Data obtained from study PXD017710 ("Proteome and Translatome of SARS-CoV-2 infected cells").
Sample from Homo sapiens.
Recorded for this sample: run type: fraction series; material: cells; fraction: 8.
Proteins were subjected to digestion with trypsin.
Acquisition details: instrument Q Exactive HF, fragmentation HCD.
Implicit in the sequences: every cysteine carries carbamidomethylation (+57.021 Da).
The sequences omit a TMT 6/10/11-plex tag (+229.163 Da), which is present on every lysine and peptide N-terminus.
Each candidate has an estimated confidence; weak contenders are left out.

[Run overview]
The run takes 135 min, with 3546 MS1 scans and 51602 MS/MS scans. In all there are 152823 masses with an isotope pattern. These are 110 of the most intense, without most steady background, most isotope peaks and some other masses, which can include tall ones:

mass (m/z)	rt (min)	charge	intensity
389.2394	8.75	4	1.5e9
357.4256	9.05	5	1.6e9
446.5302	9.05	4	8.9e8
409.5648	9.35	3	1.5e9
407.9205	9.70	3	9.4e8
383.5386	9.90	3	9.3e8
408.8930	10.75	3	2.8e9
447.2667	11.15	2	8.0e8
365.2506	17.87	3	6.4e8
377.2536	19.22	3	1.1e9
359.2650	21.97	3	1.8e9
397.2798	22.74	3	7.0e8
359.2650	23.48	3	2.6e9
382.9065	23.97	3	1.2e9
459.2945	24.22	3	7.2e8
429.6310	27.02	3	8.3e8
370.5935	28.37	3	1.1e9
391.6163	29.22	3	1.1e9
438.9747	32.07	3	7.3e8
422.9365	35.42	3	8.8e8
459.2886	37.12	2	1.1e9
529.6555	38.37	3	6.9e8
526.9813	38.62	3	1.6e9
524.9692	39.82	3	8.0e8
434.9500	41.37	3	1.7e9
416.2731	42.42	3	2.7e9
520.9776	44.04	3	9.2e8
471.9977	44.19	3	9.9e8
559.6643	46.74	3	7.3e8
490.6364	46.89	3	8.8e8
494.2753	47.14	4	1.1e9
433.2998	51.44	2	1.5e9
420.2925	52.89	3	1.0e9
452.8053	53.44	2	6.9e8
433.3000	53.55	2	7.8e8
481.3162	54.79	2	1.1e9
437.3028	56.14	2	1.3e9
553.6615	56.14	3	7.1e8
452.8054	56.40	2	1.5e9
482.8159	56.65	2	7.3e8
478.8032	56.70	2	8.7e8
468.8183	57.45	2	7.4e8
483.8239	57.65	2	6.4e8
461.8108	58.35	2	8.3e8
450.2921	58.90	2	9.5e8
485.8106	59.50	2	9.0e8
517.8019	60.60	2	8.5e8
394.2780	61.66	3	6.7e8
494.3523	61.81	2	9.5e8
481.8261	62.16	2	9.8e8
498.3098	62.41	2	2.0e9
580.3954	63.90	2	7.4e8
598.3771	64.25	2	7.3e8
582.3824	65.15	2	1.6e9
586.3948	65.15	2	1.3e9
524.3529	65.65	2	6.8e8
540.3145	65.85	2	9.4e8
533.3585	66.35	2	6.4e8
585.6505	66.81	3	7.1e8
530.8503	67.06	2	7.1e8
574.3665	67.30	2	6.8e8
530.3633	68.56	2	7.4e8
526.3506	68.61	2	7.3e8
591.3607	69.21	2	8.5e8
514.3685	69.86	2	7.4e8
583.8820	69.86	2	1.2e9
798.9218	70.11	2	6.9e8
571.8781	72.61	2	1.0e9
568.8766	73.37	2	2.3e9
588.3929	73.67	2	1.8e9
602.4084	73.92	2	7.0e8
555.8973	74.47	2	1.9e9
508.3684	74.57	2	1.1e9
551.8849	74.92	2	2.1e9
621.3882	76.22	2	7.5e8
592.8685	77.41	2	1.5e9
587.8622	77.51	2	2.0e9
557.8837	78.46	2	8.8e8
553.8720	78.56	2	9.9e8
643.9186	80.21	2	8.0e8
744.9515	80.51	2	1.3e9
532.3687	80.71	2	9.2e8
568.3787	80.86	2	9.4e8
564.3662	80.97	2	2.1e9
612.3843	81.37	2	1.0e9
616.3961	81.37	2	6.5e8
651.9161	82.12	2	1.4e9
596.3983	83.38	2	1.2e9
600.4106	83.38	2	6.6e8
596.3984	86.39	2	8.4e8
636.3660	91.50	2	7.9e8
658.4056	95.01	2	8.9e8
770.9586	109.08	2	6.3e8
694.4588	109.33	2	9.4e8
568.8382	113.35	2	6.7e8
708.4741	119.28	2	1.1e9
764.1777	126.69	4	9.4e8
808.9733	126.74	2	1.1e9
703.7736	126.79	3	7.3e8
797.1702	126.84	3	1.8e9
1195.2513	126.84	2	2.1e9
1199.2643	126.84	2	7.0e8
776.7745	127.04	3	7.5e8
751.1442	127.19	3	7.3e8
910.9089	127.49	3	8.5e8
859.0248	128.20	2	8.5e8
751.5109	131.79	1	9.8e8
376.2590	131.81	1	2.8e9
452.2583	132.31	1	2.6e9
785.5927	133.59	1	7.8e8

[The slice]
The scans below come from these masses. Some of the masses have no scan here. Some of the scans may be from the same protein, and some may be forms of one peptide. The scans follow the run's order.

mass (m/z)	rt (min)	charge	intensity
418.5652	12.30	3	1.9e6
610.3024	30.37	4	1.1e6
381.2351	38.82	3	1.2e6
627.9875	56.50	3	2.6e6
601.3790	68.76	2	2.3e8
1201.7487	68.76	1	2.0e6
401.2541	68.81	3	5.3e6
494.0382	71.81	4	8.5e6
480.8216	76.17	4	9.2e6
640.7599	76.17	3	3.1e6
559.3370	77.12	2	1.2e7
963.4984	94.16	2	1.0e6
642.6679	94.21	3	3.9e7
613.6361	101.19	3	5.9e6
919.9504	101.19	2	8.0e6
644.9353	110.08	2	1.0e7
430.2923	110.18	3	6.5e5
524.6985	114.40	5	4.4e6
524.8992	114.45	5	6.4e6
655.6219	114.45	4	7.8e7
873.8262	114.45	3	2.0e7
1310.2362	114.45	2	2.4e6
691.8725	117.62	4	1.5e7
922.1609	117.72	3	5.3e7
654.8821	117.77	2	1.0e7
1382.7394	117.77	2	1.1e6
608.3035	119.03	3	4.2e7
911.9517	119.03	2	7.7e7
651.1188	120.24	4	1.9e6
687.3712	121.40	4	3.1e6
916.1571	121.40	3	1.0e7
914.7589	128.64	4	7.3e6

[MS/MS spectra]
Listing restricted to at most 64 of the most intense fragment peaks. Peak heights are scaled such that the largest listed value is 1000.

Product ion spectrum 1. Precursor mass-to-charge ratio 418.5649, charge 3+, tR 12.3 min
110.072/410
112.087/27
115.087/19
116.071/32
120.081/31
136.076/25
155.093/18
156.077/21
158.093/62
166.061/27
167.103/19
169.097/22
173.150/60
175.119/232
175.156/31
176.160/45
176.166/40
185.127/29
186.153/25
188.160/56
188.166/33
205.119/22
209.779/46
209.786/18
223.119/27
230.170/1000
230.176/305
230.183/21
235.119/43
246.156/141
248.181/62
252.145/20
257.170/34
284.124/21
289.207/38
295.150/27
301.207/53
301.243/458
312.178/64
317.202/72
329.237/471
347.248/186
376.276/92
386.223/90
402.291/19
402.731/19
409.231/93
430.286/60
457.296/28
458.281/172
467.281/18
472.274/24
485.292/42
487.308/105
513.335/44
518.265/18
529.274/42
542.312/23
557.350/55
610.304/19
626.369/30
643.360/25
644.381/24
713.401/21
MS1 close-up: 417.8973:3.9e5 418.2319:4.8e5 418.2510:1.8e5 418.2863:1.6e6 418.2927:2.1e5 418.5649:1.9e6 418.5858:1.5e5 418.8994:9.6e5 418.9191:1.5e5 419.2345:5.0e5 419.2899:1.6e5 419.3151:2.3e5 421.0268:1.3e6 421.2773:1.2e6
Assigned peaks: y1 +R = 175.119 | y2 +H = 312.178 | y3 +P = 409.231 | y3++ = 205.119 | y5 +SN = 610.304 | b1 +V = 329.237 | b2 +E = 458.281 | b3 +V = 557.350 | b4 +S = 644.381 | y1-NH3 = 158.093 | y2-NH3 = 295.150 | b4-H2O = 626.369 | b5-H2O = 713.401 | a1 = 301.243 | a2 = 430.286 | internal-PH = 235.119 | imm. H = 110.072 | imm. R-NH3 = 112.087 | cleaved tag = 230.170
Shortlist:
* VEVSSNPHR - 0.99
From: Cullin-7 (CUL7, Q14999) (or a close relative)

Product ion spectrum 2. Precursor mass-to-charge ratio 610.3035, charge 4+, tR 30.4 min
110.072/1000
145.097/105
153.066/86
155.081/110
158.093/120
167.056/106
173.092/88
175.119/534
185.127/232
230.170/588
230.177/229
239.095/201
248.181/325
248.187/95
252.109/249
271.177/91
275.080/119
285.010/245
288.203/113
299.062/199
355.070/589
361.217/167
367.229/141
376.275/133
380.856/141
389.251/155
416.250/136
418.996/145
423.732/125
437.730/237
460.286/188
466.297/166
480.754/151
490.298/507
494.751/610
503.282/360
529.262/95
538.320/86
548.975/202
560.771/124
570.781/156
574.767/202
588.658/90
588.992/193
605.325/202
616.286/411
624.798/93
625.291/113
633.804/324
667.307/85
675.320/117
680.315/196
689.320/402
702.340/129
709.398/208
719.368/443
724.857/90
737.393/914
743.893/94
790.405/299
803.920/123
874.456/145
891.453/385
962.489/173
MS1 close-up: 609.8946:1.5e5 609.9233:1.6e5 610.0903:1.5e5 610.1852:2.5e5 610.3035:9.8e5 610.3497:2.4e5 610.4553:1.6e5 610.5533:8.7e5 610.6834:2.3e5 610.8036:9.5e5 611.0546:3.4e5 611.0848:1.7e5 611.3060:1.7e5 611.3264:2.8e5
Assigned peaks: y1 +R = 175.119 | y2 +L = 288.203 | y3 +T = 389.251 | y4 +T = 490.298 | y5 +D = 605.325 | y6 +N = 719.368 | y7 +A = 790.405 | y8 +T = 891.453 | y9 +A = 962.489 | b1 +W = 416.250 | b2 +S = 503.282 | b4 +PH = 737.393 | b5 +H = 874.456 | b5++ = 437.730 | b6++ +N = 494.751 | b7++ +C = 574.767 | b8++ +T = 625.291 | b9++ +Q = 689.320 | y1-NH3 = 158.093 | y2-NH3 = 271.177 | y6-NH3 = 702.340 | b8-H2O++ = 616.286 | b9-H2O++ = 680.315 | a4 = 709.398 | internal-AT-CO = 145.097 | internal-AT-H2O = 155.081 | internal-AT = 173.092 | internal-HN = 252.109 | internal-NC = 275.080 | imm. H = 110.072 | cleaved tag = 230.170
Shortlist:
* WSPHHNCTQVATANDTTLR - 0.99
From: EARP and GARP complex-interacting protein 1 (EIPR1, Q53HC9)

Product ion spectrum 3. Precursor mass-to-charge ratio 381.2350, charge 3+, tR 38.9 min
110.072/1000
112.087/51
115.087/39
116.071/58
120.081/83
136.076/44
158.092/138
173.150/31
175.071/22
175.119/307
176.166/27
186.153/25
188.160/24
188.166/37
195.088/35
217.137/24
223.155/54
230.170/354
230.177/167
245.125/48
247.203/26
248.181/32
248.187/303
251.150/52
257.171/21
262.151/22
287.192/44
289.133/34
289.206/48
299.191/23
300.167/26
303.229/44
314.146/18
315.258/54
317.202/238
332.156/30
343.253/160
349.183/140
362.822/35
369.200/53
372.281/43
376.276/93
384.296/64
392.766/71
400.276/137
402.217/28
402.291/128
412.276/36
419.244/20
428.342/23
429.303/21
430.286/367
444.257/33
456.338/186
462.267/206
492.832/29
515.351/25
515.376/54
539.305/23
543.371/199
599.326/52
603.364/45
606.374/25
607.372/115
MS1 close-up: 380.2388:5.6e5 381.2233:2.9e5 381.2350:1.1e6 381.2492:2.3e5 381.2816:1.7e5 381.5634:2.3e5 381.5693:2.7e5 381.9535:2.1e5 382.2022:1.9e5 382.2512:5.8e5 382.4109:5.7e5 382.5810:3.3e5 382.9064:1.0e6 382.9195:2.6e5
Assigned peaks: y1 +R = 175.119 | y2 +S = 262.151 | y3 +S = 349.183 | y4 +L = 462.267 | y5 +H = 599.326 | y5++ = 300.167 | b1 +S = 317.202 | b2 +L = 430.286 | b3 +L = 543.371 | y1-NH3 = 158.092 | y2-NH3 = 245.125 | y3-NH3 = 332.156 | y4-H2O = 444.257 | b2-H2O = 412.276 | a1 = 289.206 | a2 = 402.291 | a3 = 515.376 | internal-SS = 175.071 | internal-LH-CO = 223.155 | internal-LH = 251.150 | imm. H = 110.072 | imm. R-NH3 = 112.087 | cleaved tag = 230.170
Shortlist:
* SLLHLSSR - 0.99
From: Cullin-7 (CUL7, Q14999)

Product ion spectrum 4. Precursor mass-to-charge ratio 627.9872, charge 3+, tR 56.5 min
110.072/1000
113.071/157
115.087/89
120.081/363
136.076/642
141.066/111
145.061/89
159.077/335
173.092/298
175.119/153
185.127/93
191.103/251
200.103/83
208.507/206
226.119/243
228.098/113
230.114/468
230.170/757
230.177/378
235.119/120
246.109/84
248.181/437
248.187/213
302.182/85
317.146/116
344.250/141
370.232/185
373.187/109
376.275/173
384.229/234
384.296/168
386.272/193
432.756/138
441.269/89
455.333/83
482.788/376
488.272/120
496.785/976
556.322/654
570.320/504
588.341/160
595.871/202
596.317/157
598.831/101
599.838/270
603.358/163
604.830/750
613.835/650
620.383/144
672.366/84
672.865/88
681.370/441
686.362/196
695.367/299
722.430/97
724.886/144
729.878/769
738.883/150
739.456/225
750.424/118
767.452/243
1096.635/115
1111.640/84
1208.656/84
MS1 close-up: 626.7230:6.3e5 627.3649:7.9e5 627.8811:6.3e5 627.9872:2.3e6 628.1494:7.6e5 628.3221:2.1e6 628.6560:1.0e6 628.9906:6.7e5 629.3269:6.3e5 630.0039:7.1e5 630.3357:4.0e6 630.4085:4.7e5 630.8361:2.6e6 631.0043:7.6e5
Assigned peaks: y2 +TA = 191.103 | b1 +R = 386.272 | b3 +PH = 620.383 | b4 +F = 767.452 | b4++ = 384.229 | b5++ +P = 432.756 | b6++ +Q = 496.785 | b7++ +F = 570.320 | b8++ +S = 613.835 | b9++ +Y = 695.367 | b10++ +S = 738.883 | y2-H2O = 173.092 | y3-H2O = 230.114 | y4-H2O = 317.146 | b3-NH3 = 603.358 | b3-NH3++ = 302.182 | b4-NH3 = 750.424 | b6-NH3++ = 488.272 | b8-H2O = 1208.656 | b8-H2O++ = 604.830 | b9-H2O++ = 686.362 | b10-H2O++ = 729.878 | a2 = 455.333 | a4 = 739.456 | internal-SA-H2O = 141.066 | internal-SG = 145.061 | internal-SA = 159.077 | internal-PQ = 226.119 | internal-SAS-H2O = 228.098 | internal-PH = 235.119 | internal-SAS = 246.109 | internal-FPQ = 373.187 | imm. H = 110.072 | imm. F = 120.081 | imm. Y = 136.076 | cleaved tag = 230.170
Shortlist:
* RPHFPQFSYSASGTA - 0.99
From: RAC-alpha serine/threonine-protein kinase (AKT1, P31749)

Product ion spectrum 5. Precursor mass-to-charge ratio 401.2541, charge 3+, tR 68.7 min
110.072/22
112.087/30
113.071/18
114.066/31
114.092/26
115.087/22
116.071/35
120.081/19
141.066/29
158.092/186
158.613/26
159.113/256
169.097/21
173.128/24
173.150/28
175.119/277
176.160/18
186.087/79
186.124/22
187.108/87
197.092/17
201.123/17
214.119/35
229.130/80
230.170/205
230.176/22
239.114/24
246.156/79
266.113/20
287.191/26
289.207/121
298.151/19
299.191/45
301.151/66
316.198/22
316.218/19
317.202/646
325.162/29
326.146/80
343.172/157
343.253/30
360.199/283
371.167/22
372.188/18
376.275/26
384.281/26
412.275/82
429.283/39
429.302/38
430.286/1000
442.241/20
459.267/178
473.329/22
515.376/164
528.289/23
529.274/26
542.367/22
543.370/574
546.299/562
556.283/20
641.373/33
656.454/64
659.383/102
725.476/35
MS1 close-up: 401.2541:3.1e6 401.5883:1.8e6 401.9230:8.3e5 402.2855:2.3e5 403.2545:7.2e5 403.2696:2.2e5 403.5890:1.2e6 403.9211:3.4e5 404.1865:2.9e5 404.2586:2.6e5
Assigned peaks: y1 +R = 175.119 | y2 +A = 246.156 | y3 +N = 360.199 | y4 +V = 459.267 | y5 +S = 546.299 | y6 +L = 659.383 | b1 +S = 317.202 | b2 +L = 430.286 | b3 +L = 543.370 | b4 +L = 656.454 | y1-NH3 = 158.092 | y2-NH3 = 229.130 | y3-NH3 = 343.172 | y4-NH3 = 442.241 | y5-H2O = 528.289 | y5-NH3 = 529.274 | y6-H2O = 641.373 | b2-H2O = 412.275 | b5-H2O = 725.476 | a1 = 289.207 | a3 = 515.376 | internal-SV-CO = 159.113 | internal-SV-H2O = 169.097 | internal-LS-CO = 173.128 | internal-NA = 186.087 | internal-VN-CO = 186.124 | internal-SV = 187.108 | internal-LS = 201.123 | internal-VN = 214.119 | internal-SVN = 301.151 | internal-SVNA = 372.188 | imm. R-NH3 = 112.087 | cleaved tag = 230.170
Shortlist:
* SLLLSVNAR - 0.99
From: Neutral alpha-glucosidase AB (GANAB, Q14697)

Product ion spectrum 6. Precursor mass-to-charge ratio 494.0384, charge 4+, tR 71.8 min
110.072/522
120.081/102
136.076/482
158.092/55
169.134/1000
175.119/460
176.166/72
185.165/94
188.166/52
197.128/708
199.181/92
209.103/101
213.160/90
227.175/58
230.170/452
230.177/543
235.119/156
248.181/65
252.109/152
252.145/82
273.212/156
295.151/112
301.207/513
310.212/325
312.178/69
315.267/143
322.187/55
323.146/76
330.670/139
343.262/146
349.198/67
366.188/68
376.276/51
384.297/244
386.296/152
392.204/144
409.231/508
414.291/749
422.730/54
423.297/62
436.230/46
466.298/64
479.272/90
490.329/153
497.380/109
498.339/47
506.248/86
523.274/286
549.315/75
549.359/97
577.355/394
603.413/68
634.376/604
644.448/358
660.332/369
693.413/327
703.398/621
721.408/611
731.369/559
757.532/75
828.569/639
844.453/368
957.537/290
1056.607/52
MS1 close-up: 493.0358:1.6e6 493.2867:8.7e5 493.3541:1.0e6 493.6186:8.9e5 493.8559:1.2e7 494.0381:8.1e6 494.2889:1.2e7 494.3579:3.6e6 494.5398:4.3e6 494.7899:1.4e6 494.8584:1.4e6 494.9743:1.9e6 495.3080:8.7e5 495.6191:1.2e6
Assigned peaks: y1 +R = 175.119 | y2 +H = 312.178 | y3 +P = 409.231 | y4 +N = 523.274 | y5 +H = 660.332 | y5++ = 330.670 | y6 +A = 731.369 | y6++ = 366.188 | y7 +L = 844.453 | y7++ = 422.730 | y8 +L = 957.537 | y8++ = 479.272 | y9 +V = 1056.607 | b1 +A = 301.207 | b2 +L = 414.291 | b3 +Y = 577.355 | b4 +G = 634.376 | b5 +S = 721.408 | y1-NH3 = 158.092 | y2-NH3 = 295.151 | y3-NH3 = 392.204 | y4-NH3 = 506.248 | b5-H2O = 703.398 | a1 = 273.212 | a2 = 386.296 | a3 = 549.359 | a5 = 693.413 | internal-VP-CO = 169.134 | internal-VL-CO = 185.165 | internal-VP = 197.128 | internal-LL-CO = 199.181 | internal-AH = 209.103 | internal-VL = 213.160 | internal-LL = 227.175 | internal-PH = 235.119 | internal-HN = 252.109 | internal-PVL = 310.212 | internal-LAH = 322.187 | internal-AHN = 323.146 | internal-PVLL = 423.297 | internal-LAHN = 436.230 | imm. H = 110.072 | imm. Y = 136.076 | cleaved tag = 230.170
Shortlist:
* ALYGSVPVLLAHNPHR - 0.99
From: Neutral alpha-glucosidase AB (GANAB, Q14697)

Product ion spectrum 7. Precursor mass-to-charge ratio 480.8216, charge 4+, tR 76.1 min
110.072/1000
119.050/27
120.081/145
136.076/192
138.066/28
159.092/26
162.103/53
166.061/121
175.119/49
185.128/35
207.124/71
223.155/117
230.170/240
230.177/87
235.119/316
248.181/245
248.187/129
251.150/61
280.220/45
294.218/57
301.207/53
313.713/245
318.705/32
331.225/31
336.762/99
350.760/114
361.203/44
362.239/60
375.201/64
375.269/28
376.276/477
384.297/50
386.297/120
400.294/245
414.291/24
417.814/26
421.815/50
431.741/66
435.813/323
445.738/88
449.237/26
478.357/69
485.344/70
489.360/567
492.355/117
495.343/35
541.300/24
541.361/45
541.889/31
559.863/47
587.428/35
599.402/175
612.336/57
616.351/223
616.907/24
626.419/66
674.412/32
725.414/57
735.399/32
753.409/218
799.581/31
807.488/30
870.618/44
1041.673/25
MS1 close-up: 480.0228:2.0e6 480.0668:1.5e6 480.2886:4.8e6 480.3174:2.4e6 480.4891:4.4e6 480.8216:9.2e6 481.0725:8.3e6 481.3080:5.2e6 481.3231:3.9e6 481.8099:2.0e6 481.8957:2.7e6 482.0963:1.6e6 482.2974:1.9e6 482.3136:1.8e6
Assigned peaks: y1 +K = 376.276 | y2 +I = 489.360 | y3 +H = 626.419 | y3++ = 313.713 | y4++ +P = 362.239 | b1 +K = 587.428 | b1++ = 294.218 | b2++ +L = 350.760 | b3 +V = 799.581 | b3++ = 400.294 | b4 +A = 870.618 | b4++ = 435.813 | b5++ +I = 492.355 | b6++ +V = 541.889 | b7++ +D = 599.402 | internal-AI = 185.128 | internal-PH-CO = 207.124 | internal-HI-CO = 223.155 | internal-PH = 235.119 | internal-HI = 251.150 | imm. H = 110.072 | cleaved tag = 230.170
Shortlist:
* KLVAIVDPHIK - 0.99
From: Neutral alpha-glucosidase AB (GANAB, Q14697)

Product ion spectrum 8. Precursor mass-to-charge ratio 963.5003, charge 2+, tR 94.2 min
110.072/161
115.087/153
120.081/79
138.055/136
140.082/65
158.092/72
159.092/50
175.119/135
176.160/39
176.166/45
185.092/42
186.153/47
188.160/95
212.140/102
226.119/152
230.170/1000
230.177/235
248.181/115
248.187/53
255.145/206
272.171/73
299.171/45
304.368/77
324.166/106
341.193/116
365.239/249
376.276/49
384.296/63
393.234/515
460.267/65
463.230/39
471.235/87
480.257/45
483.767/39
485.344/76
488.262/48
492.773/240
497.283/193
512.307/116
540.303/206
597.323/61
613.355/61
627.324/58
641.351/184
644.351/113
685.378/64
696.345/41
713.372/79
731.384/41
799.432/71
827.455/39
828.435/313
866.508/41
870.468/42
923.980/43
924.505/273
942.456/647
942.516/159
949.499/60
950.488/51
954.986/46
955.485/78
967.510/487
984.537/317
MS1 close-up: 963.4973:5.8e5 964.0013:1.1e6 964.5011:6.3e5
Assigned peaks: y1 +R = 175.119 | y2 +P = 272.171 | y4 +PQ = 497.283 | y5 +F = 644.351 | y8 +PSR = 984.537 | y8++ = 492.773 | b1 +Y = 393.234 | b2 +F = 540.303 | b3 +T = 641.351 | b5 +WD = 942.456 | y1-NH3 = 158.092 | y2-NH3 = 255.145 | y4-NH3 = 480.257 | y5-NH3 = 627.324 | y8-NH3 = 967.510 | y8-H2O++ = 483.767 | a1 = 365.239 | a2 = 512.307 | a3 = 613.355 | precursor-NH3++ = 954.986 | internal-PS = 185.092 | internal-PQ = 226.119 | internal-PSR = 341.193 | internal-PSRF = 488.262 | internal-PSRFPQ = 713.372 | imm. F = 120.081 | imm. W = 159.092 | cleaved tag = 230.170 | precursor-NH3++ 13C = 955.485
Shortlist:
* YFTWDPSRFPQPR - 0.99
From: Neutral alpha-glucosidase AB (GANAB, Q14697)

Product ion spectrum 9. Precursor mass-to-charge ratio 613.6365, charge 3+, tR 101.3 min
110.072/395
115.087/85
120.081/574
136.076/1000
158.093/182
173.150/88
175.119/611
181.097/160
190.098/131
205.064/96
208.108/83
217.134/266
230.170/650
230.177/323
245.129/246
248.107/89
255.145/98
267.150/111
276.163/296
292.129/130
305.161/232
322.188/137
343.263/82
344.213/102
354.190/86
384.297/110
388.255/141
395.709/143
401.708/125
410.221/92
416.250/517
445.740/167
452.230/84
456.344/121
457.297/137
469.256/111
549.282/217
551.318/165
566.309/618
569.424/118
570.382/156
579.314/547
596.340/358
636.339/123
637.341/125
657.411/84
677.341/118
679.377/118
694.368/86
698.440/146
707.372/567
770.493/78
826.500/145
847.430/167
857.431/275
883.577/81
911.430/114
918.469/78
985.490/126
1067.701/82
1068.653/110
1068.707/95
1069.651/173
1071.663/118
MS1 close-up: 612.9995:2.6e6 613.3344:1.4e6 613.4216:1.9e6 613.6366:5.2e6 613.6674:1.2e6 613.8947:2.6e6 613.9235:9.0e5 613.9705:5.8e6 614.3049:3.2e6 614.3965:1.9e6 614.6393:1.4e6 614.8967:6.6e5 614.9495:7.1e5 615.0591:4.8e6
Assigned peaks: y1 +R = 175.119 | y2 +F = 322.188 | y3 +F = 469.256 | y4 +P = 566.309 | y5 +Q = 694.368 | y6 +Y = 857.431 | y8 +GA = 985.490 | b1 +W = 416.250 | b2 +Y = 579.314 | b3 +Q = 707.372 | b5 +M(+15.99)G = 911.430 | y1-NH3 = 158.093 | y2-NH3 = 305.161 | y3-NH3 = 452.230 | y4-NH3 = 549.282 | y5-NH3 = 677.341 | b5-CH4SO = 847.430 | b6-CH4SO = 918.469 | a1 = 388.255 | a2 = 551.318 | a3 = 679.377 | internal-M(+15.99)G = 205.064 | internal-PF-CO = 217.134 | internal-PF = 245.129 | internal-YQ = 292.129 | imm. F = 120.081 | imm. Y = 136.076 | cleaved tag = 230.170
Shortlist:
* WYQM(+15.99)GAYQPFFR - 0.99
From: Neutral alpha-glucosidase AB (GANAB, Q14697)

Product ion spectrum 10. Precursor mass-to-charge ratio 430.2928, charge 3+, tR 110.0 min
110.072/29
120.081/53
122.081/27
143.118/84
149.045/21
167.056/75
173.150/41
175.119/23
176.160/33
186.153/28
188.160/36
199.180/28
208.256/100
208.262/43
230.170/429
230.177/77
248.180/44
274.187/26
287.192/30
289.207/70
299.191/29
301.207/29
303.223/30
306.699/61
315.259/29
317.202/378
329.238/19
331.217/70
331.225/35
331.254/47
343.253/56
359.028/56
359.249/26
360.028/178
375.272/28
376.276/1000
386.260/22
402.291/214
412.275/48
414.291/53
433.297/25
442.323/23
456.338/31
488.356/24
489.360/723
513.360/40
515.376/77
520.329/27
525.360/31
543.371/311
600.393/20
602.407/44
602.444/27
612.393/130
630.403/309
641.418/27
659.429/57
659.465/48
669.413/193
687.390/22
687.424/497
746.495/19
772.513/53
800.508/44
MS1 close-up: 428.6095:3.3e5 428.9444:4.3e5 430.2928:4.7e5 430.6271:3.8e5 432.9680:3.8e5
Assigned peaks: y1 +K = 376.276 | y2 +L = 489.360 | y3 +L = 602.444 | y4 +G = 659.465 | y5 +S = 746.495 | b1 +S = 317.202 | b3 +LL = 543.371 | b4 +S = 630.403 | b5 +G = 687.424 | b6 +L = 800.508 | y1-NH3 = 359.249 | b2-H2O = 412.275 | b3-H2O = 525.360 | b4-H2O = 612.393 | b5-H2O = 669.413 | a1 = 289.207 | a2 = 402.291 | a3 = 515.376 | a4 = 602.407 | a5 = 659.429 | a6 = 772.513 | cleaved tag = 230.170
Shortlist:
* SLLSGLLK - 0.99
From: RAC-alpha serine/threonine-protein kinase (AKT1, P31749)

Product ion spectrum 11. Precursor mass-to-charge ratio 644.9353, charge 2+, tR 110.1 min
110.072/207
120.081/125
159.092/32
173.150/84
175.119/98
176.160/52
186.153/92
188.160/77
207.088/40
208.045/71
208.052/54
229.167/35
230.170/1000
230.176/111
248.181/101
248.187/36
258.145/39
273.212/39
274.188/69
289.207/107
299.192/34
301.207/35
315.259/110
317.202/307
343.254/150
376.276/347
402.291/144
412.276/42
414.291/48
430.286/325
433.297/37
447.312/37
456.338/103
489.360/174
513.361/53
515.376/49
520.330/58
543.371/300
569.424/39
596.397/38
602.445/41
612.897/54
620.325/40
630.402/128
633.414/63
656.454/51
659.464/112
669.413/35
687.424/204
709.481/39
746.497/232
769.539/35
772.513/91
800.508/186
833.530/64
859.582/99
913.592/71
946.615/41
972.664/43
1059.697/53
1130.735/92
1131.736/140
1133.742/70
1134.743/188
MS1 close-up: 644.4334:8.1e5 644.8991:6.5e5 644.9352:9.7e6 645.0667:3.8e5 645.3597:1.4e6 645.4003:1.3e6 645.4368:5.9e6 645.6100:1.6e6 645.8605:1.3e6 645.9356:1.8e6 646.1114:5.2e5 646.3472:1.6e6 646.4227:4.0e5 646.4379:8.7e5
Same neutral mass as scan 10, at another charge and at about the same time. The peaks in common include scan 10's b4, b5, b6, y1, y2, y3, y4 and y5.
Assigned peaks: y1 +K = 376.276 | y2 +L = 489.360 | y3 +L = 602.445 | y4 +G = 659.464 | y5 +S = 746.497 | y6 +L = 859.582 | y7 +L = 972.664 | b1 +S = 317.202 | b2 +L = 430.286 | b3 +L = 543.371 | b4 +S = 630.402 | b5 +G = 687.424 | b6 +L = 800.508 | b7 +L = 913.592 | b2-H2O = 412.276 | b5-H2O = 669.413 | a1 = 289.207 | a2 = 402.291 | a3 = 515.376 | a6 = 772.513 | internal-LSG = 258.145 | cleaved tag = 230.170
Shortlist:
* SLLSGLLK - 0.99
From: RAC-alpha serine/threonine-protein kinase (AKT1, P31749)

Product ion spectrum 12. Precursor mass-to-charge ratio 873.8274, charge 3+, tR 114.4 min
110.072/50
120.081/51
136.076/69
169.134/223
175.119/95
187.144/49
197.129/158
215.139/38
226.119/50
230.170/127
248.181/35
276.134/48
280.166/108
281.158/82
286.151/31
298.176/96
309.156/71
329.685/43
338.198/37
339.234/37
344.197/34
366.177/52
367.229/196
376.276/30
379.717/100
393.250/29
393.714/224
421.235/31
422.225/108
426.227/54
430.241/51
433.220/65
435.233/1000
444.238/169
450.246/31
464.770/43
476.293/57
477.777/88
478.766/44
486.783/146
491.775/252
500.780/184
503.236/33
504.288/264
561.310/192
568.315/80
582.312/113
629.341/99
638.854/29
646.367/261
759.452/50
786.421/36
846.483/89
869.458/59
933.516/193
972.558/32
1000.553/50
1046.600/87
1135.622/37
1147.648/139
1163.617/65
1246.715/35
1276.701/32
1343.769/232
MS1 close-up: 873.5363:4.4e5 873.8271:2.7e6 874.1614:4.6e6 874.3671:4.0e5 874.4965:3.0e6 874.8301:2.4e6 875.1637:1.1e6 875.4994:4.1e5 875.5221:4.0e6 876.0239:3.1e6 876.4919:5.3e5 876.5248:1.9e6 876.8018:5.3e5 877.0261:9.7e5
Assigned peaks: y1 +R = 175.119 | y3 +FQ = 450.246 | y5 +PV = 646.367 | y6 +I = 759.452 | y7 +S = 846.483 | y8 +S = 933.516 | y9 +L = 1046.600 | y10 +T = 1147.648 | y11 +V = 1246.715 | y12 +P = 1343.769 | b1 +H = 367.229 | b2 +H = 504.288 | b3 +G = 561.310 | b3++ = 281.158 | b4++ +P = 329.685 | b5 +Q = 786.421 | b5++ = 393.714 | b6++ +T = 444.238 | b7 +L = 1000.553 | b7++ = 500.780 | b8 +Y = 1163.617 | b8++ = 582.312 | b9 +L = 1276.701 | b9++ = 638.854 | y2-NH3 = 286.151 | y3-NH3 = 433.220 | y5-NH3 = 629.341 | y17-H2O++ = 972.558 | b6-H2O = 869.458 | b6-H2O++ = 435.233 | b7-H2O++ = 491.775 | a1 = 339.234 | a2 = 476.293 | a8 = 1135.622 | internal-PV-CO = 169.134 | internal-TL-CO = 187.144 | internal-PV = 197.129 | internal-TL = 215.139 | internal-PQ = 226.119 | internal-FQ = 276.134 | internal-PVT-H2O = 280.166 | internal-PVT = 298.176 | internal-PVF = 344.197 | imm. H = 110.072 | imm. F = 120.081 | imm. Y = 136.076 | cleaved tag = 230.170
Shortlist:
* HHGPQTLYLPVTLSSIPVFQR - 0.99
From: Neutral alpha-glucosidase AB (GANAB, Q14697)

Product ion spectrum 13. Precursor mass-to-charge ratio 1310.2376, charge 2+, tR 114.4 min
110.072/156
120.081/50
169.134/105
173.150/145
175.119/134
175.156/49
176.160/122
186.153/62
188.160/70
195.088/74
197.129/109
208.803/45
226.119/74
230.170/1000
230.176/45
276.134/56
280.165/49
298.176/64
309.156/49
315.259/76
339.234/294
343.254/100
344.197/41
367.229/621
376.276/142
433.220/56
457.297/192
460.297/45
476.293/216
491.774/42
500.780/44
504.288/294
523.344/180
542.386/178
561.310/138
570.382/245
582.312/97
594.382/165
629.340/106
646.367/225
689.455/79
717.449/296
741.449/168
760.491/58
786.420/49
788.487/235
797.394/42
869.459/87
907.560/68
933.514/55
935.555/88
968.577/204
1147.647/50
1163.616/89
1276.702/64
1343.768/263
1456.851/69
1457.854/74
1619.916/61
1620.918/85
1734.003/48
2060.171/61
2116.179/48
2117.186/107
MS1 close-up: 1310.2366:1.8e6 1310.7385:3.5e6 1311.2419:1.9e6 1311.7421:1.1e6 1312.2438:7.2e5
Same neutral mass as scan 12, at another charge and at about the same time. The peaks in common include scan 12's b5, b8, b9, y1, y5, y8, y10 and y12.
Assigned peaks: y1 +R = 175.119 | y5 = 646.367 | y8 +SSI = 933.514 | y10 +TL = 1147.647 | y12 +PV = 1343.768 | y13 +L = 1456.851 | y14 +Y = 1619.916 | y19 = 2116.179 | b1 +H = 367.229 | b2 +H = 504.288 | b3 +G = 561.310 | b5 +PQ = 786.420 | b8 +TLY = 1163.616 | b9 +L = 1276.702 | y3-NH3 = 433.220 | y5-NH3 = 629.340 | b6-H2O = 869.459 | a1 = 339.234 | a2 = 476.293 | internal-PVT-H2O = 280.165 | internal-PVT = 298.176 | internal-PVF = 344.197 | imm. H = 110.072 | imm. F = 120.081 | cleaved tag = 230.170 | y13 13C = 1457.854 | y14 13C = 1620.918 | y19 13C = 2117.186
Shortlist:
* HHGPQTLYLPVTLSSIPVFQR - 0.99
From: Neutral alpha-glucosidase AB (GANAB, Q14697)

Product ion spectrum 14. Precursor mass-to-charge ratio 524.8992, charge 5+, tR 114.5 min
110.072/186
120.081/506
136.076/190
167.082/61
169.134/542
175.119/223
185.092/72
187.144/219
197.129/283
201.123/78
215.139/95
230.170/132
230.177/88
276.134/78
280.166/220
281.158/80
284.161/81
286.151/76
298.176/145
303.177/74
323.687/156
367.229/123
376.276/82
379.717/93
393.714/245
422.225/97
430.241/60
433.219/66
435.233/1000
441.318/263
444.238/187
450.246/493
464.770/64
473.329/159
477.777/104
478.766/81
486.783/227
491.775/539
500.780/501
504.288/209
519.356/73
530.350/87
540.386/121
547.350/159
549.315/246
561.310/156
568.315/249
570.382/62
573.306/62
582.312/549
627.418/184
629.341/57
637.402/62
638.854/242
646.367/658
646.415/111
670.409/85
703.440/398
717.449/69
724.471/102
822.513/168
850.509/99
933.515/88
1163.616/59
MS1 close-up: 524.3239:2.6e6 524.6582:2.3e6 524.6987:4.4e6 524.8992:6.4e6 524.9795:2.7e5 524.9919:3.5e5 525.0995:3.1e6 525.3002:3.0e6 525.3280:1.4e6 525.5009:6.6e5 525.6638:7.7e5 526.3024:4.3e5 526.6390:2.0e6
Assigned peaks: y1 +R = 175.119 | y2 +Q = 303.177 | y3 +F = 450.246 | y4 +V = 549.315 | y5 +P = 646.367 | y5++ = 323.687 | y8 +SSI = 933.515 | b1 +H = 367.229 | b2 +H = 504.288 | b3 +G = 561.310 | b3++ = 281.158 | b5++ +PQ = 393.714 | b6++ +T = 444.238 | b7++ +L = 500.780 | b8 +Y = 1163.616 | b8++ = 582.312 | b9++ +L = 638.854 | y2-NH3 = 286.151 | y3-NH3 = 433.219 | y5-NH3 = 629.341 | b6-H2O++ = 435.233 | b7-H2O++ = 491.775 | b8-H2O++ = 573.306 | internal-PV-CO = 169.134 | internal-TL-CO = 187.144 | internal-PV = 197.129 | internal-VT = 201.123 | internal-TL = 215.139 | internal-FQ = 276.134 | internal-PVT-H2O = 280.166 | internal-PVT = 298.176 | imm. H = 110.072 | imm. F = 120.081 | imm. Y = 136.076 | cleaved tag = 230.170
Shortlist:
* HHGPQTLYLPVTLSSIPVFQR as its M+1 isotope - 0.99
From: Neutral alpha-glucosidase AB (GANAB, Q14697)

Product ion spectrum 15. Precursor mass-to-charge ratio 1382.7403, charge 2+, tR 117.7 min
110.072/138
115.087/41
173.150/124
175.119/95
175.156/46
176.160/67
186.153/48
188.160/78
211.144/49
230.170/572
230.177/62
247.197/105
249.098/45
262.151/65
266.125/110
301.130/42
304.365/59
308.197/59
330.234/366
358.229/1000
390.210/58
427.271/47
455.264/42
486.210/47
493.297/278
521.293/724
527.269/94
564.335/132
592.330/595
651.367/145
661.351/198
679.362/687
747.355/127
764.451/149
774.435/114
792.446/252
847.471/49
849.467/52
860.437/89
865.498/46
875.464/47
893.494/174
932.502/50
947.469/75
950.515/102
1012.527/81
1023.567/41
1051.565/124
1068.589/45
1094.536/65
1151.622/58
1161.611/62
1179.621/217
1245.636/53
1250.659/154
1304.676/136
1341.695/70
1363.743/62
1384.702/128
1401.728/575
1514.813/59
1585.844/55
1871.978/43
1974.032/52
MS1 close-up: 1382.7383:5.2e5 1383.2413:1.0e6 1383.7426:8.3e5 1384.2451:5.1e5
Assigned peaks: y1 +R = 175.119 | y2 +S = 262.151 | y3 +Q = 390.210 | y4 +H = 527.269 | y6 +GY = 747.355 | y7 +L = 860.437 | y8 +S = 947.469 | y9 +F = 1094.536 | y11 +PL = 1304.676 | y12 +P = 1401.728 | y13 +L = 1514.813 | y14 +A = 1585.844 | y17 +GTQ = 1871.978 | b1 +Q = 358.229 | b2 +Y = 521.293 | b3 +A = 592.330 | b4 +S = 679.362 | b5 +L = 792.446 | b6 +T = 893.494 | b7 +G = 950.515 | b8 +T = 1051.565 | b9 +Q = 1179.621 | b10 +A = 1250.659 | b11 +L = 1363.743 | y12-NH3 = 1384.702 | b4-H2O = 661.351 | b5-H2O = 774.435 | b7-H2O = 932.502 | b9-H2O = 1161.611 | a1 = 330.234 | a2 = 493.297 | a3 = 564.335 | a4 = 651.367 | a5 = 764.451 | a6 = 865.498 | a8 = 1023.567 | a9 = 1151.622 | internal-LP = 211.144 | internal-HQ = 266.125 | internal-YH = 301.130 | internal-LPP = 308.197 | internal-PPLF = 455.264 | internal-GYHQ = 486.210 | imm. H = 110.072 | cleaved tag = 230.170
Shortlist:
* QYASLTGTQALPPLFSLGYHQSR - 0.99
From: Neutral alpha-glucosidase AB (GANAB, Q14697)

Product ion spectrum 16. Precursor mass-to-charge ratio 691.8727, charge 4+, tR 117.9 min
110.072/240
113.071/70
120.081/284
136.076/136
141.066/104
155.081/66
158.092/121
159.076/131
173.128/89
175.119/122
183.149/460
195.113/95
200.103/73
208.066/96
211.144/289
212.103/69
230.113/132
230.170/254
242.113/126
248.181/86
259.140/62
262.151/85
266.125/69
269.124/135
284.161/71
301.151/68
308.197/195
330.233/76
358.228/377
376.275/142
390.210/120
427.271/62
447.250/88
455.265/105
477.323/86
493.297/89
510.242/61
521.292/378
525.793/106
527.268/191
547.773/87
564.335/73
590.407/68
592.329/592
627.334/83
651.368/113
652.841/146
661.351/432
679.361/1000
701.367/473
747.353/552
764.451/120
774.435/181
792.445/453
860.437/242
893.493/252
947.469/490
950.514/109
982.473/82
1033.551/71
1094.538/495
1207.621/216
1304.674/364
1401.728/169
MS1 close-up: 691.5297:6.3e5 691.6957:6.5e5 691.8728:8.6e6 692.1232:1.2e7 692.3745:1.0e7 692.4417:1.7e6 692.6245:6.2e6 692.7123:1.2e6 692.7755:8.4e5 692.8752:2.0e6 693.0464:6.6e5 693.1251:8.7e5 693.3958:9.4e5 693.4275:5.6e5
The same neutral mass as scan 15, in a different charge state and at about the same time. Recurring here: scan 15's y3, y4, y6, y7, y8, y9, y11 and y12.
Assigned peaks: y1 +R = 175.119 | y2 +S = 262.151 | y3 +Q = 390.210 | y4 +H = 527.268 | y6 +GY = 747.353 | y7 +L = 860.437 | y8 +S = 947.469 | y9 +F = 1094.538 | y9++ = 547.773 | y10 +L = 1207.621 | y11 +P = 1304.674 | y11++ = 652.841 | y12 +P = 1401.728 | y12++ = 701.367 | b1 +Q = 358.228 | b2 +Y = 521.292 | b3 +A = 592.329 | b4 +S = 679.361 | b5 +L = 792.445 | b6 +T = 893.493 | b7 +G = 950.514 | y1-NH3 = 158.092 | y4-NH3 = 510.242 | b4-H2O = 661.351 | b5-H2O = 774.435 | b8-H2O = 1033.551 | a1 = 330.233 | a2 = 493.297 | a3 = 564.335 | a4 = 651.368 | a5 = 764.451 | internal-AS-H2O = 141.066 | internal-AS = 159.076 | internal-LP-CO = 183.149 | internal-PP = 195.113 | internal-QA = 200.103 | internal-LP = 211.144 | internal-TQ-H2O = 212.103 | internal-TQ = 230.113 | internal-HQ = 266.125 | internal-TQA = 301.151 | internal-LPP = 308.197 | internal-PPLF = 455.265 | imm. H = 110.072 | imm. F = 120.081 | imm. Y = 136.076 | cleaved tag = 230.170
Shortlist:
* QYASLTGTQALPPLFSLGYHQSR - 0.99
From: Neutral alpha-glucosidase AB (GANAB, Q14697)

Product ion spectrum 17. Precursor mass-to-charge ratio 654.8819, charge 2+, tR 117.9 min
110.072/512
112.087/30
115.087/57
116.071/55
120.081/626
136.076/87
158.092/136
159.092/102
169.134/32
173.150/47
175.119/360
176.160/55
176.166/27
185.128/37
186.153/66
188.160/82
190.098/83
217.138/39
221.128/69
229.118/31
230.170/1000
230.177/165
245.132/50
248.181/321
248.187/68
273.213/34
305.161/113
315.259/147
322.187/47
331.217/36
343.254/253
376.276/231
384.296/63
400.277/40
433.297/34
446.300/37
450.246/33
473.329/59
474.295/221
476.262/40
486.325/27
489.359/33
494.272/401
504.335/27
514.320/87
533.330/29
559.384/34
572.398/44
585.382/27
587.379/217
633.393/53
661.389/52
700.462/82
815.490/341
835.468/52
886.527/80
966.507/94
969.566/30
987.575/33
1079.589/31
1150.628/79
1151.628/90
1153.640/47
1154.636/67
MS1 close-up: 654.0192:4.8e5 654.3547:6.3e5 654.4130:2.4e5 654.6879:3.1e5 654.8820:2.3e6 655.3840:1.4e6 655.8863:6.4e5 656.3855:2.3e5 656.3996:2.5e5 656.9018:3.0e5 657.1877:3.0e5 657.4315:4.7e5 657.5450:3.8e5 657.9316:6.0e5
Assigned peaks: y1 +R = 175.119 | y2 +F = 322.187 | y4 +AT = 494.272 | y7 +LLD = 835.468 | y8 +M = 966.507 | b1 +L = 343.254 | b2 +M = 474.295 | b3 +L = 587.379 | b4 +L = 700.462 | b5 +D = 815.490 | b6 +A = 886.527 | b7 +T = 987.575 | y1-NH3 = 158.092 | y2-NH3 = 305.161 | y4-H2O = 476.262 | b7-H2O = 969.566 | a1 = 315.259 | a2 = 446.300 | a3 = 559.384 | internal-ML-CO = 217.138 | internal-LD = 229.118 | internal-ML = 245.132 | imm. R-NH3 = 112.087 | imm. F = 120.081 | cleaved tag = 230.170
Shortlist:
* LMLLDATFR - 0.99
From: Neutral cholesterol ester hydrolase 1 (NCEH1, Q6PIU2)

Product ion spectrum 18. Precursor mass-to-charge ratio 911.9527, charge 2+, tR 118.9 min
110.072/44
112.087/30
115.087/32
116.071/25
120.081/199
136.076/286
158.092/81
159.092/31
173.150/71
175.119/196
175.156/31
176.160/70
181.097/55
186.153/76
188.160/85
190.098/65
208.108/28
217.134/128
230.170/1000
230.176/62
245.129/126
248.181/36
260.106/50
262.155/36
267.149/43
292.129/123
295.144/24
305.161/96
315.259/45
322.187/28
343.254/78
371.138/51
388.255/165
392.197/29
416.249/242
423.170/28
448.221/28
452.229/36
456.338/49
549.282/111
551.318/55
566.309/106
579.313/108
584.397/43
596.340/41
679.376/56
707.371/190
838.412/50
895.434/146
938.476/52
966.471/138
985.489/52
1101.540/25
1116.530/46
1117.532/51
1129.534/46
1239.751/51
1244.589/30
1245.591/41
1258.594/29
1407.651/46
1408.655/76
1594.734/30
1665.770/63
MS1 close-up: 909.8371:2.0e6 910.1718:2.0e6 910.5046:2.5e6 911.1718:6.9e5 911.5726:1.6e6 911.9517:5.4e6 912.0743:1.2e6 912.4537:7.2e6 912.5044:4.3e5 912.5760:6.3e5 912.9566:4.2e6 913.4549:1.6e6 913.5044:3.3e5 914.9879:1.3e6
Compared with scan 9, the neutral mass is about 16.00 Da lighter. Shared peaks include that scan's b1, b2, b3, y1, y2, y4 and y8. Shifted by that mass: scan 9's b5 to 895.434.
Assigned peaks: y1 +R = 175.119 | y2 +F = 322.187 | y4 +PF = 566.309 | y8 = 985.489 | y9 +M = 1116.530 | y10 +Q = 1244.589 | y11 +Y = 1407.651 | b1 +W = 416.249 | b2 +Y = 579.313 | b3 +Q = 707.371 | b4 +M = 838.412 | b5 +G = 895.434 | b6 +A = 966.471 | b7 +Y = 1129.534 | y1-NH3 = 158.092 | y2-NH3 = 305.161 | y3-NH3 = 452.229 | y4-NH3 = 549.282 | a1 = 388.255 | a2 = 551.318 | a3 = 679.376 | a6 = 938.476 | a7 = 1101.540 | internal-PF-CO = 217.134 | internal-PF = 245.129 | internal-QM = 260.106 | internal-FF-CO = 267.149 | internal-YQ = 292.129 | internal-FF = 295.144 | internal-PFF = 392.197 | internal-YQM = 423.170 | imm. R-NH3 = 112.087 | imm. F = 120.081 | imm. Y = 136.076 | imm. W = 159.092 | cleaved tag = 230.170 | y9 13C = 1117.532 | y10 13C = 1245.591 | y11 13C = 1408.655
Shortlist:
* WYQMGAYQPFFR - 0.99
From: Neutral alpha-glucosidase AB (GANAB, Q14697)

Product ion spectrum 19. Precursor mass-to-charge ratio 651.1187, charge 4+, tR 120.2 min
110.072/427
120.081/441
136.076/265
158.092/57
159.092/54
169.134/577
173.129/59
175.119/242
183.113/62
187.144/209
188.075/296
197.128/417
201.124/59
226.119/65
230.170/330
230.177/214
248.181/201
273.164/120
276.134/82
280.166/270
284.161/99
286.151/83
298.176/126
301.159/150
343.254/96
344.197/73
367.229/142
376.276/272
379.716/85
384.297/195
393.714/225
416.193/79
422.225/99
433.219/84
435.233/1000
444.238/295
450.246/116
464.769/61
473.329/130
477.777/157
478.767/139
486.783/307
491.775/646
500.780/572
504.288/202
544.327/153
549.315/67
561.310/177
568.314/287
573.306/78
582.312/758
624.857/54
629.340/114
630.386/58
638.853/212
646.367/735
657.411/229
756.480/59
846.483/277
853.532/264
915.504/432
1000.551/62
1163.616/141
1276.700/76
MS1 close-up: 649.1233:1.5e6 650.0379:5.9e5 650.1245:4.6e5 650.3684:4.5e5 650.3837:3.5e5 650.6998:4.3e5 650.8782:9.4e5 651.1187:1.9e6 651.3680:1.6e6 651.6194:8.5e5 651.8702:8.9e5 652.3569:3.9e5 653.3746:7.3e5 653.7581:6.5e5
Against scan 12, this peptide measures about 18.01 Da lighter. Recurring here: scan 12's b8, b8++, b9, b9++, y1, y3, y5 and y7. Shifted by that mass: that scan's y8 to 915.504.
Assigned peaks: y1 +R = 175.119 | y3 +FQ = 450.246 | y4 +V = 549.315 | y5 +P = 646.367 | y7 +SI = 846.483 | y8 +S(-18.01) = 915.504 | b1 +H = 367.229 | b2 +H = 504.288 | b3 +G = 561.310 | b5++ +PQ = 393.714 | b6++ +T = 444.238 | b7 +L = 1000.551 | b7++ = 500.780 | b8 +Y = 1163.616 | b8++ = 582.312 | b9 +L = 1276.700 | b9++ = 638.853 | y1-NH3 = 158.092 | y2-NH3 = 286.151 | y3-NH3 = 433.219 | y5-NH3 = 629.340 | b6-H2O++ = 435.233 | b7-H2O++ = 491.775 | b8-H2O++ = 573.306 | internal-PV-CO = 169.134 | internal-VT-CO = 173.129 | internal-LS(-18.01) = 183.113 | internal-PV = 197.128 | internal-VT = 201.124 | internal-PQ = 226.119 | internal-FQ = 276.134 | internal-PVT-H2O = 280.166 | internal-TLS(-18.01) = 284.161 | internal-PVT = 298.176 | internal-PVF = 344.197 | imm. H = 110.072 | imm. F = 120.081 | imm. Y = 136.076 | cleaved tag = 230.170
Shortlist:
* HHGPQTLYLPVTLS(-18.01)SIPVFQR - 0.85
From: Neutral alpha-glucosidase AB (GANAB, Q14697)

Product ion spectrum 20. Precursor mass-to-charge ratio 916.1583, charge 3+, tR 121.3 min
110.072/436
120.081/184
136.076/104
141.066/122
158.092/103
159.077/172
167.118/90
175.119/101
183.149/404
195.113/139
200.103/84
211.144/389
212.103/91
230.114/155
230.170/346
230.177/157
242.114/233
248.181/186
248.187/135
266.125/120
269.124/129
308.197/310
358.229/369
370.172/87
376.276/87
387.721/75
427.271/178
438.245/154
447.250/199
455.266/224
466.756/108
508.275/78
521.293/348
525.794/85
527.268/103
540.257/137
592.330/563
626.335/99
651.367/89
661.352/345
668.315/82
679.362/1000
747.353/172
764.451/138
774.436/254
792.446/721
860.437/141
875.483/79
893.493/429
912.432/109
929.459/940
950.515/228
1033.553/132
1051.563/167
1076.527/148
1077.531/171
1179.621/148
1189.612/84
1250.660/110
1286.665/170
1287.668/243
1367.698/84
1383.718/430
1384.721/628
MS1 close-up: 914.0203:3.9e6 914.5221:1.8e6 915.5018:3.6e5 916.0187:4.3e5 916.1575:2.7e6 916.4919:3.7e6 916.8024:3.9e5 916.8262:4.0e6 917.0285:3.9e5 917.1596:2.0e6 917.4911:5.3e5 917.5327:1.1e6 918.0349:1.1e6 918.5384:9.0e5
Compared with scan 16, the neutral mass is about 18.01 Da lighter. The peaks in common include that scan's b4, b5, b6, b7, y1, y4, y6 and y7. Shifted by that mass: that scan's y8 to 929.459, y9 to 1076.527, y10 to 1189.612, y11 to 1286.665, y12 to 1383.718.
Assigned peaks: y1 +R = 175.119 | y4 +HQS = 527.268 | y6 +GY = 747.353 | y7 +L = 860.437 | y8 +S(-18.01) = 929.459 | y9 +F = 1076.527 | y10 +L = 1189.612 | y11 +P = 1286.665 | y12 +P = 1383.718 | b1 +Q = 358.229 | b2 +Y = 521.293 | b3 +A = 592.330 | b4 +S = 679.362 | b5 +L = 792.446 | b6 +T = 893.493 | b7 +G = 950.515 | b8 +T = 1051.563 | b9 +Q = 1179.621 | b10 +A = 1250.660 | y1-NH3 = 158.092 | y8-NH3 = 912.432 | b4-H2O = 661.352 | b5-H2O = 774.436 | b6-H2O = 875.483 | b8-H2O = 1033.553 | a4 = 651.367 | a5 = 764.451 | internal-AS-H2O = 141.066 | internal-AS = 159.077 | internal-PP-CO = 167.118 | internal-LP-CO = 183.149 | internal-PP = 195.113 | internal-QA = 200.103 | internal-LP = 211.144 | internal-TQ-H2O = 212.103 | internal-TQ = 230.114 | internal-HQ = 266.125 | internal-LPP = 308.197 | internal-PPLF = 455.266 | imm. H = 110.072 | imm. F = 120.081 | imm. Y = 136.076 | cleaved tag = 230.170 | y9 13C = 1077.531 | y11 13C = 1287.668 | y12 13C = 1384.721
Shortlist:
* QYASLTGTQALPPLFS(-18.01)LGYHQSR - 0.90
From: Neutral alpha-glucosidase AB (GANAB, Q14697)

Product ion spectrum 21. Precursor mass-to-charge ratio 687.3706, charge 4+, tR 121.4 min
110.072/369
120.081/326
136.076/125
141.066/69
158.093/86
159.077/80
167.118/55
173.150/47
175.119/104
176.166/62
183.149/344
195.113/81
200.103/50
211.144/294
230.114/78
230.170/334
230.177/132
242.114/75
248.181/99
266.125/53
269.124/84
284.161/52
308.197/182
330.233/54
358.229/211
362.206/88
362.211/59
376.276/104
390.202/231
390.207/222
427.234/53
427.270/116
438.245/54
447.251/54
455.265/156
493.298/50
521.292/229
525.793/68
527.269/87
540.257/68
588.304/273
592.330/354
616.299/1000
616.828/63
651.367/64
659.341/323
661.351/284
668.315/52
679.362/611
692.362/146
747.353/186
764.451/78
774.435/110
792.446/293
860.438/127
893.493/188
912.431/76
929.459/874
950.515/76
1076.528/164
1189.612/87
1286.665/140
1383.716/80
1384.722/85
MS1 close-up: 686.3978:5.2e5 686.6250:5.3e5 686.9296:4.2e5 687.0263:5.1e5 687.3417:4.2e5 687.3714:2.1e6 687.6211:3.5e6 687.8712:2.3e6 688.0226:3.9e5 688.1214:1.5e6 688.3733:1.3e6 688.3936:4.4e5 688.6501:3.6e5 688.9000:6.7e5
Same neutral mass as scan 20, at another charge and at about the same time. The peaks in common include that scan's y4, y6, y7, y8, y9, y10, y11 and y12.
Assigned peaks: y1 +R = 175.119 | y3 +QS = 390.207 | y4 +H = 527.269 | y6 +GY = 747.353 | y7 +L = 860.438 | y8 +S(-18.01) = 929.459 | y9 +F = 1076.528 | y10 +L = 1189.612 | y11 +P = 1286.665 | y12 +P = 1383.716 | y12++ = 692.362 | b1 +Q = 358.229 | b2 +Y = 521.292 | b3 +A = 592.330 | b4 +S = 679.362 | b5 +L = 792.446 | b6 +T = 893.493 | b7 +G = 950.515 | y1-NH3 = 158.093 | y8-NH3 = 912.431 | b4-H2O = 661.351 | b5-H2O = 774.435 | a1 = 330.233 | a2 = 493.298 | a4 = 651.367 | a5 = 764.451 | internal-AS-H2O = 141.066 | internal-AS = 159.077 | internal-PP-CO = 167.118 | internal-LP-CO = 183.149 | internal-PP = 195.113 | internal-QA = 200.103 | internal-LP = 211.144 | internal-TQ = 230.114 | internal-HQ = 266.125 | internal-LPP = 308.197 | internal-PLFS(-18.01) = 427.234 | internal-PPLF = 455.265 | imm. H = 110.072 | imm. F = 120.081 | imm. Y = 136.076 | cleaved tag = 230.170 | y12 13C = 1384.722
Shortlist:
* QYASLTGTQALPPLFS(-18.01)LGYHQSR - 0.90
From: Neutral alpha-glucosidase AB (GANAB, Q14697)

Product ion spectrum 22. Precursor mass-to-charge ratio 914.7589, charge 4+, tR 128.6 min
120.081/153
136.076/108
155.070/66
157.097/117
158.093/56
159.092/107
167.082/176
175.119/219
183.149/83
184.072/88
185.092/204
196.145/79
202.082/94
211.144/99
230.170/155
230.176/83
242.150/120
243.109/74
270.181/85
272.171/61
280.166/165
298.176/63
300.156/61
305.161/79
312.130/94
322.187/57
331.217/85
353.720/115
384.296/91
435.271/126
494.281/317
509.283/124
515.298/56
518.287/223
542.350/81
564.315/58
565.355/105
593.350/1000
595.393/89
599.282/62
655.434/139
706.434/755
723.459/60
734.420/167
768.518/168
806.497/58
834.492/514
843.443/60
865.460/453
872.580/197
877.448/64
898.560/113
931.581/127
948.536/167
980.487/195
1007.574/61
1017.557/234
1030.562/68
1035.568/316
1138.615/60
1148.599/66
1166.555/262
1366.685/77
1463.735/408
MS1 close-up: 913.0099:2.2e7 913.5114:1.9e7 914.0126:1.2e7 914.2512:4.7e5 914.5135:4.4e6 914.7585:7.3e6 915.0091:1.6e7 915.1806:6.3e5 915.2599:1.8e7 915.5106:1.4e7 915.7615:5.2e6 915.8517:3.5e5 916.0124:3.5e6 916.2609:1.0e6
Assigned peaks: y1 +R = 175.119 | y2 +P = 272.171 | y5 +PIL = 595.393 | b3 +LQA = 542.350 | b4 +L = 655.434 | b5 +I = 768.518 | b6 +Y = 931.581 | y1-NH3 = 158.093 | imm. F = 120.081 | imm. Y = 136.076 | cleaved tag = 230.170
Shortlist:
* LQALIYPVLQALDFNTPSYQQNVNTPILPR - 0.60
From: Neutral cholesterol ester hydrolase 1 (NCEH1, Q6PIU2), if the peptide is right

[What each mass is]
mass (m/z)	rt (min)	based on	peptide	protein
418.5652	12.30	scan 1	VEVSSNPHR	CUL7 (or a close relative)
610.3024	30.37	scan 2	WSPHHNCTQVATANDTTLR	EIPR1
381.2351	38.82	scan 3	SLLHLSSR	CUL7
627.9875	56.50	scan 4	RPHFPQFSYSASGTA	AKT1
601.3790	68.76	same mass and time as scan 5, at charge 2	SLLLSVNAR	GANAB
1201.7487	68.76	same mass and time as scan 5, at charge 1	SLLLSVNAR	GANAB
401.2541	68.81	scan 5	SLLLSVNAR	GANAB
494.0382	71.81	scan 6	ALYGSVPVLLAHNPHR	GANAB
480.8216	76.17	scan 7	KLVAIVDPHIK	GANAB
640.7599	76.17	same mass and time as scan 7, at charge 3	KLVAIVDPHIK	GANAB
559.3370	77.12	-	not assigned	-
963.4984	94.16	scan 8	YFTWDPSRFPQPR	GANAB
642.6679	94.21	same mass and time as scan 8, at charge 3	YFTWDPSRFPQPR	GANAB
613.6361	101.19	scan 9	WYQM(+15.99)GAYQPFFR	GANAB
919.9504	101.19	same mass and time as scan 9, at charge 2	WYQM(+15.99)GAYQPFFR	GANAB
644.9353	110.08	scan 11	SLLSGLLK	AKT1
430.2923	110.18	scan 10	SLLSGLLK	AKT1
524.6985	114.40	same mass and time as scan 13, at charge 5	HHGPQTLYLPVTLSSIPVFQR	GANAB
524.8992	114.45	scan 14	HHGPQTLYLPVTLSSIPVFQR as its M+1 isotope	GANAB
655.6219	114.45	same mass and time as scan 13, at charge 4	HHGPQTLYLPVTLSSIPVFQR	GANAB
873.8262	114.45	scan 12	HHGPQTLYLPVTLSSIPVFQR	GANAB
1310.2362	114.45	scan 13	HHGPQTLYLPVTLSSIPVFQR	GANAB
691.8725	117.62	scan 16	QYASLTGTQALPPLFSLGYHQSR	GANAB
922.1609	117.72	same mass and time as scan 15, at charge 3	QYASLTGTQALPPLFSLGYHQSR	GANAB
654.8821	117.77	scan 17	LMLLDATFR	NCEH1
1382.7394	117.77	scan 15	QYASLTGTQALPPLFSLGYHQSR	GANAB
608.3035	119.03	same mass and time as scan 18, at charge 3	WYQMGAYQPFFR	GANAB
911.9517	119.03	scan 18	WYQMGAYQPFFR	GANAB
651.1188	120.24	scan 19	HHGPQTLYLPVTLS(-18.01)SIPVFQR	GANAB
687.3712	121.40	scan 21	QYASLTGTQALPPLFS(-18.01)LGYHQSR	GANAB
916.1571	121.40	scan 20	QYASLTGTQALPPLFS(-18.01)LGYHQSR	GANAB
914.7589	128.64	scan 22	LQALIYPVLQALDFNTPSYQQNVNTPILPR (uncertain)	NCEH1, if the peptide is right

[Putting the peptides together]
- Scans 1 and 3: 2 peptides of Cullin-7 (CUL7, Q14999). These scans cover residues 844-852 and 1006-1013 of its 1698 residues. 1 of the peptides could also come from a close relative.
- Scans 4, 10 and 11: 2 peptides of RAC-alpha serine/threonine-protein kinase (AKT1, P31749). These scans cover residues 378-385 and 466-480 of its 480 residues.
- Scans 5, 6, 7, 8, 9, 12, 13, 14, 15, 16, 18, 19, 20 and 21: 7 peptides of Neutral alpha-glucosidase AB (GANAB, Q14697). These scans cover residues 165-173, 294-309, 378-400, 438-450, 462-472, 663-674 and 785-805 of its 944 residues.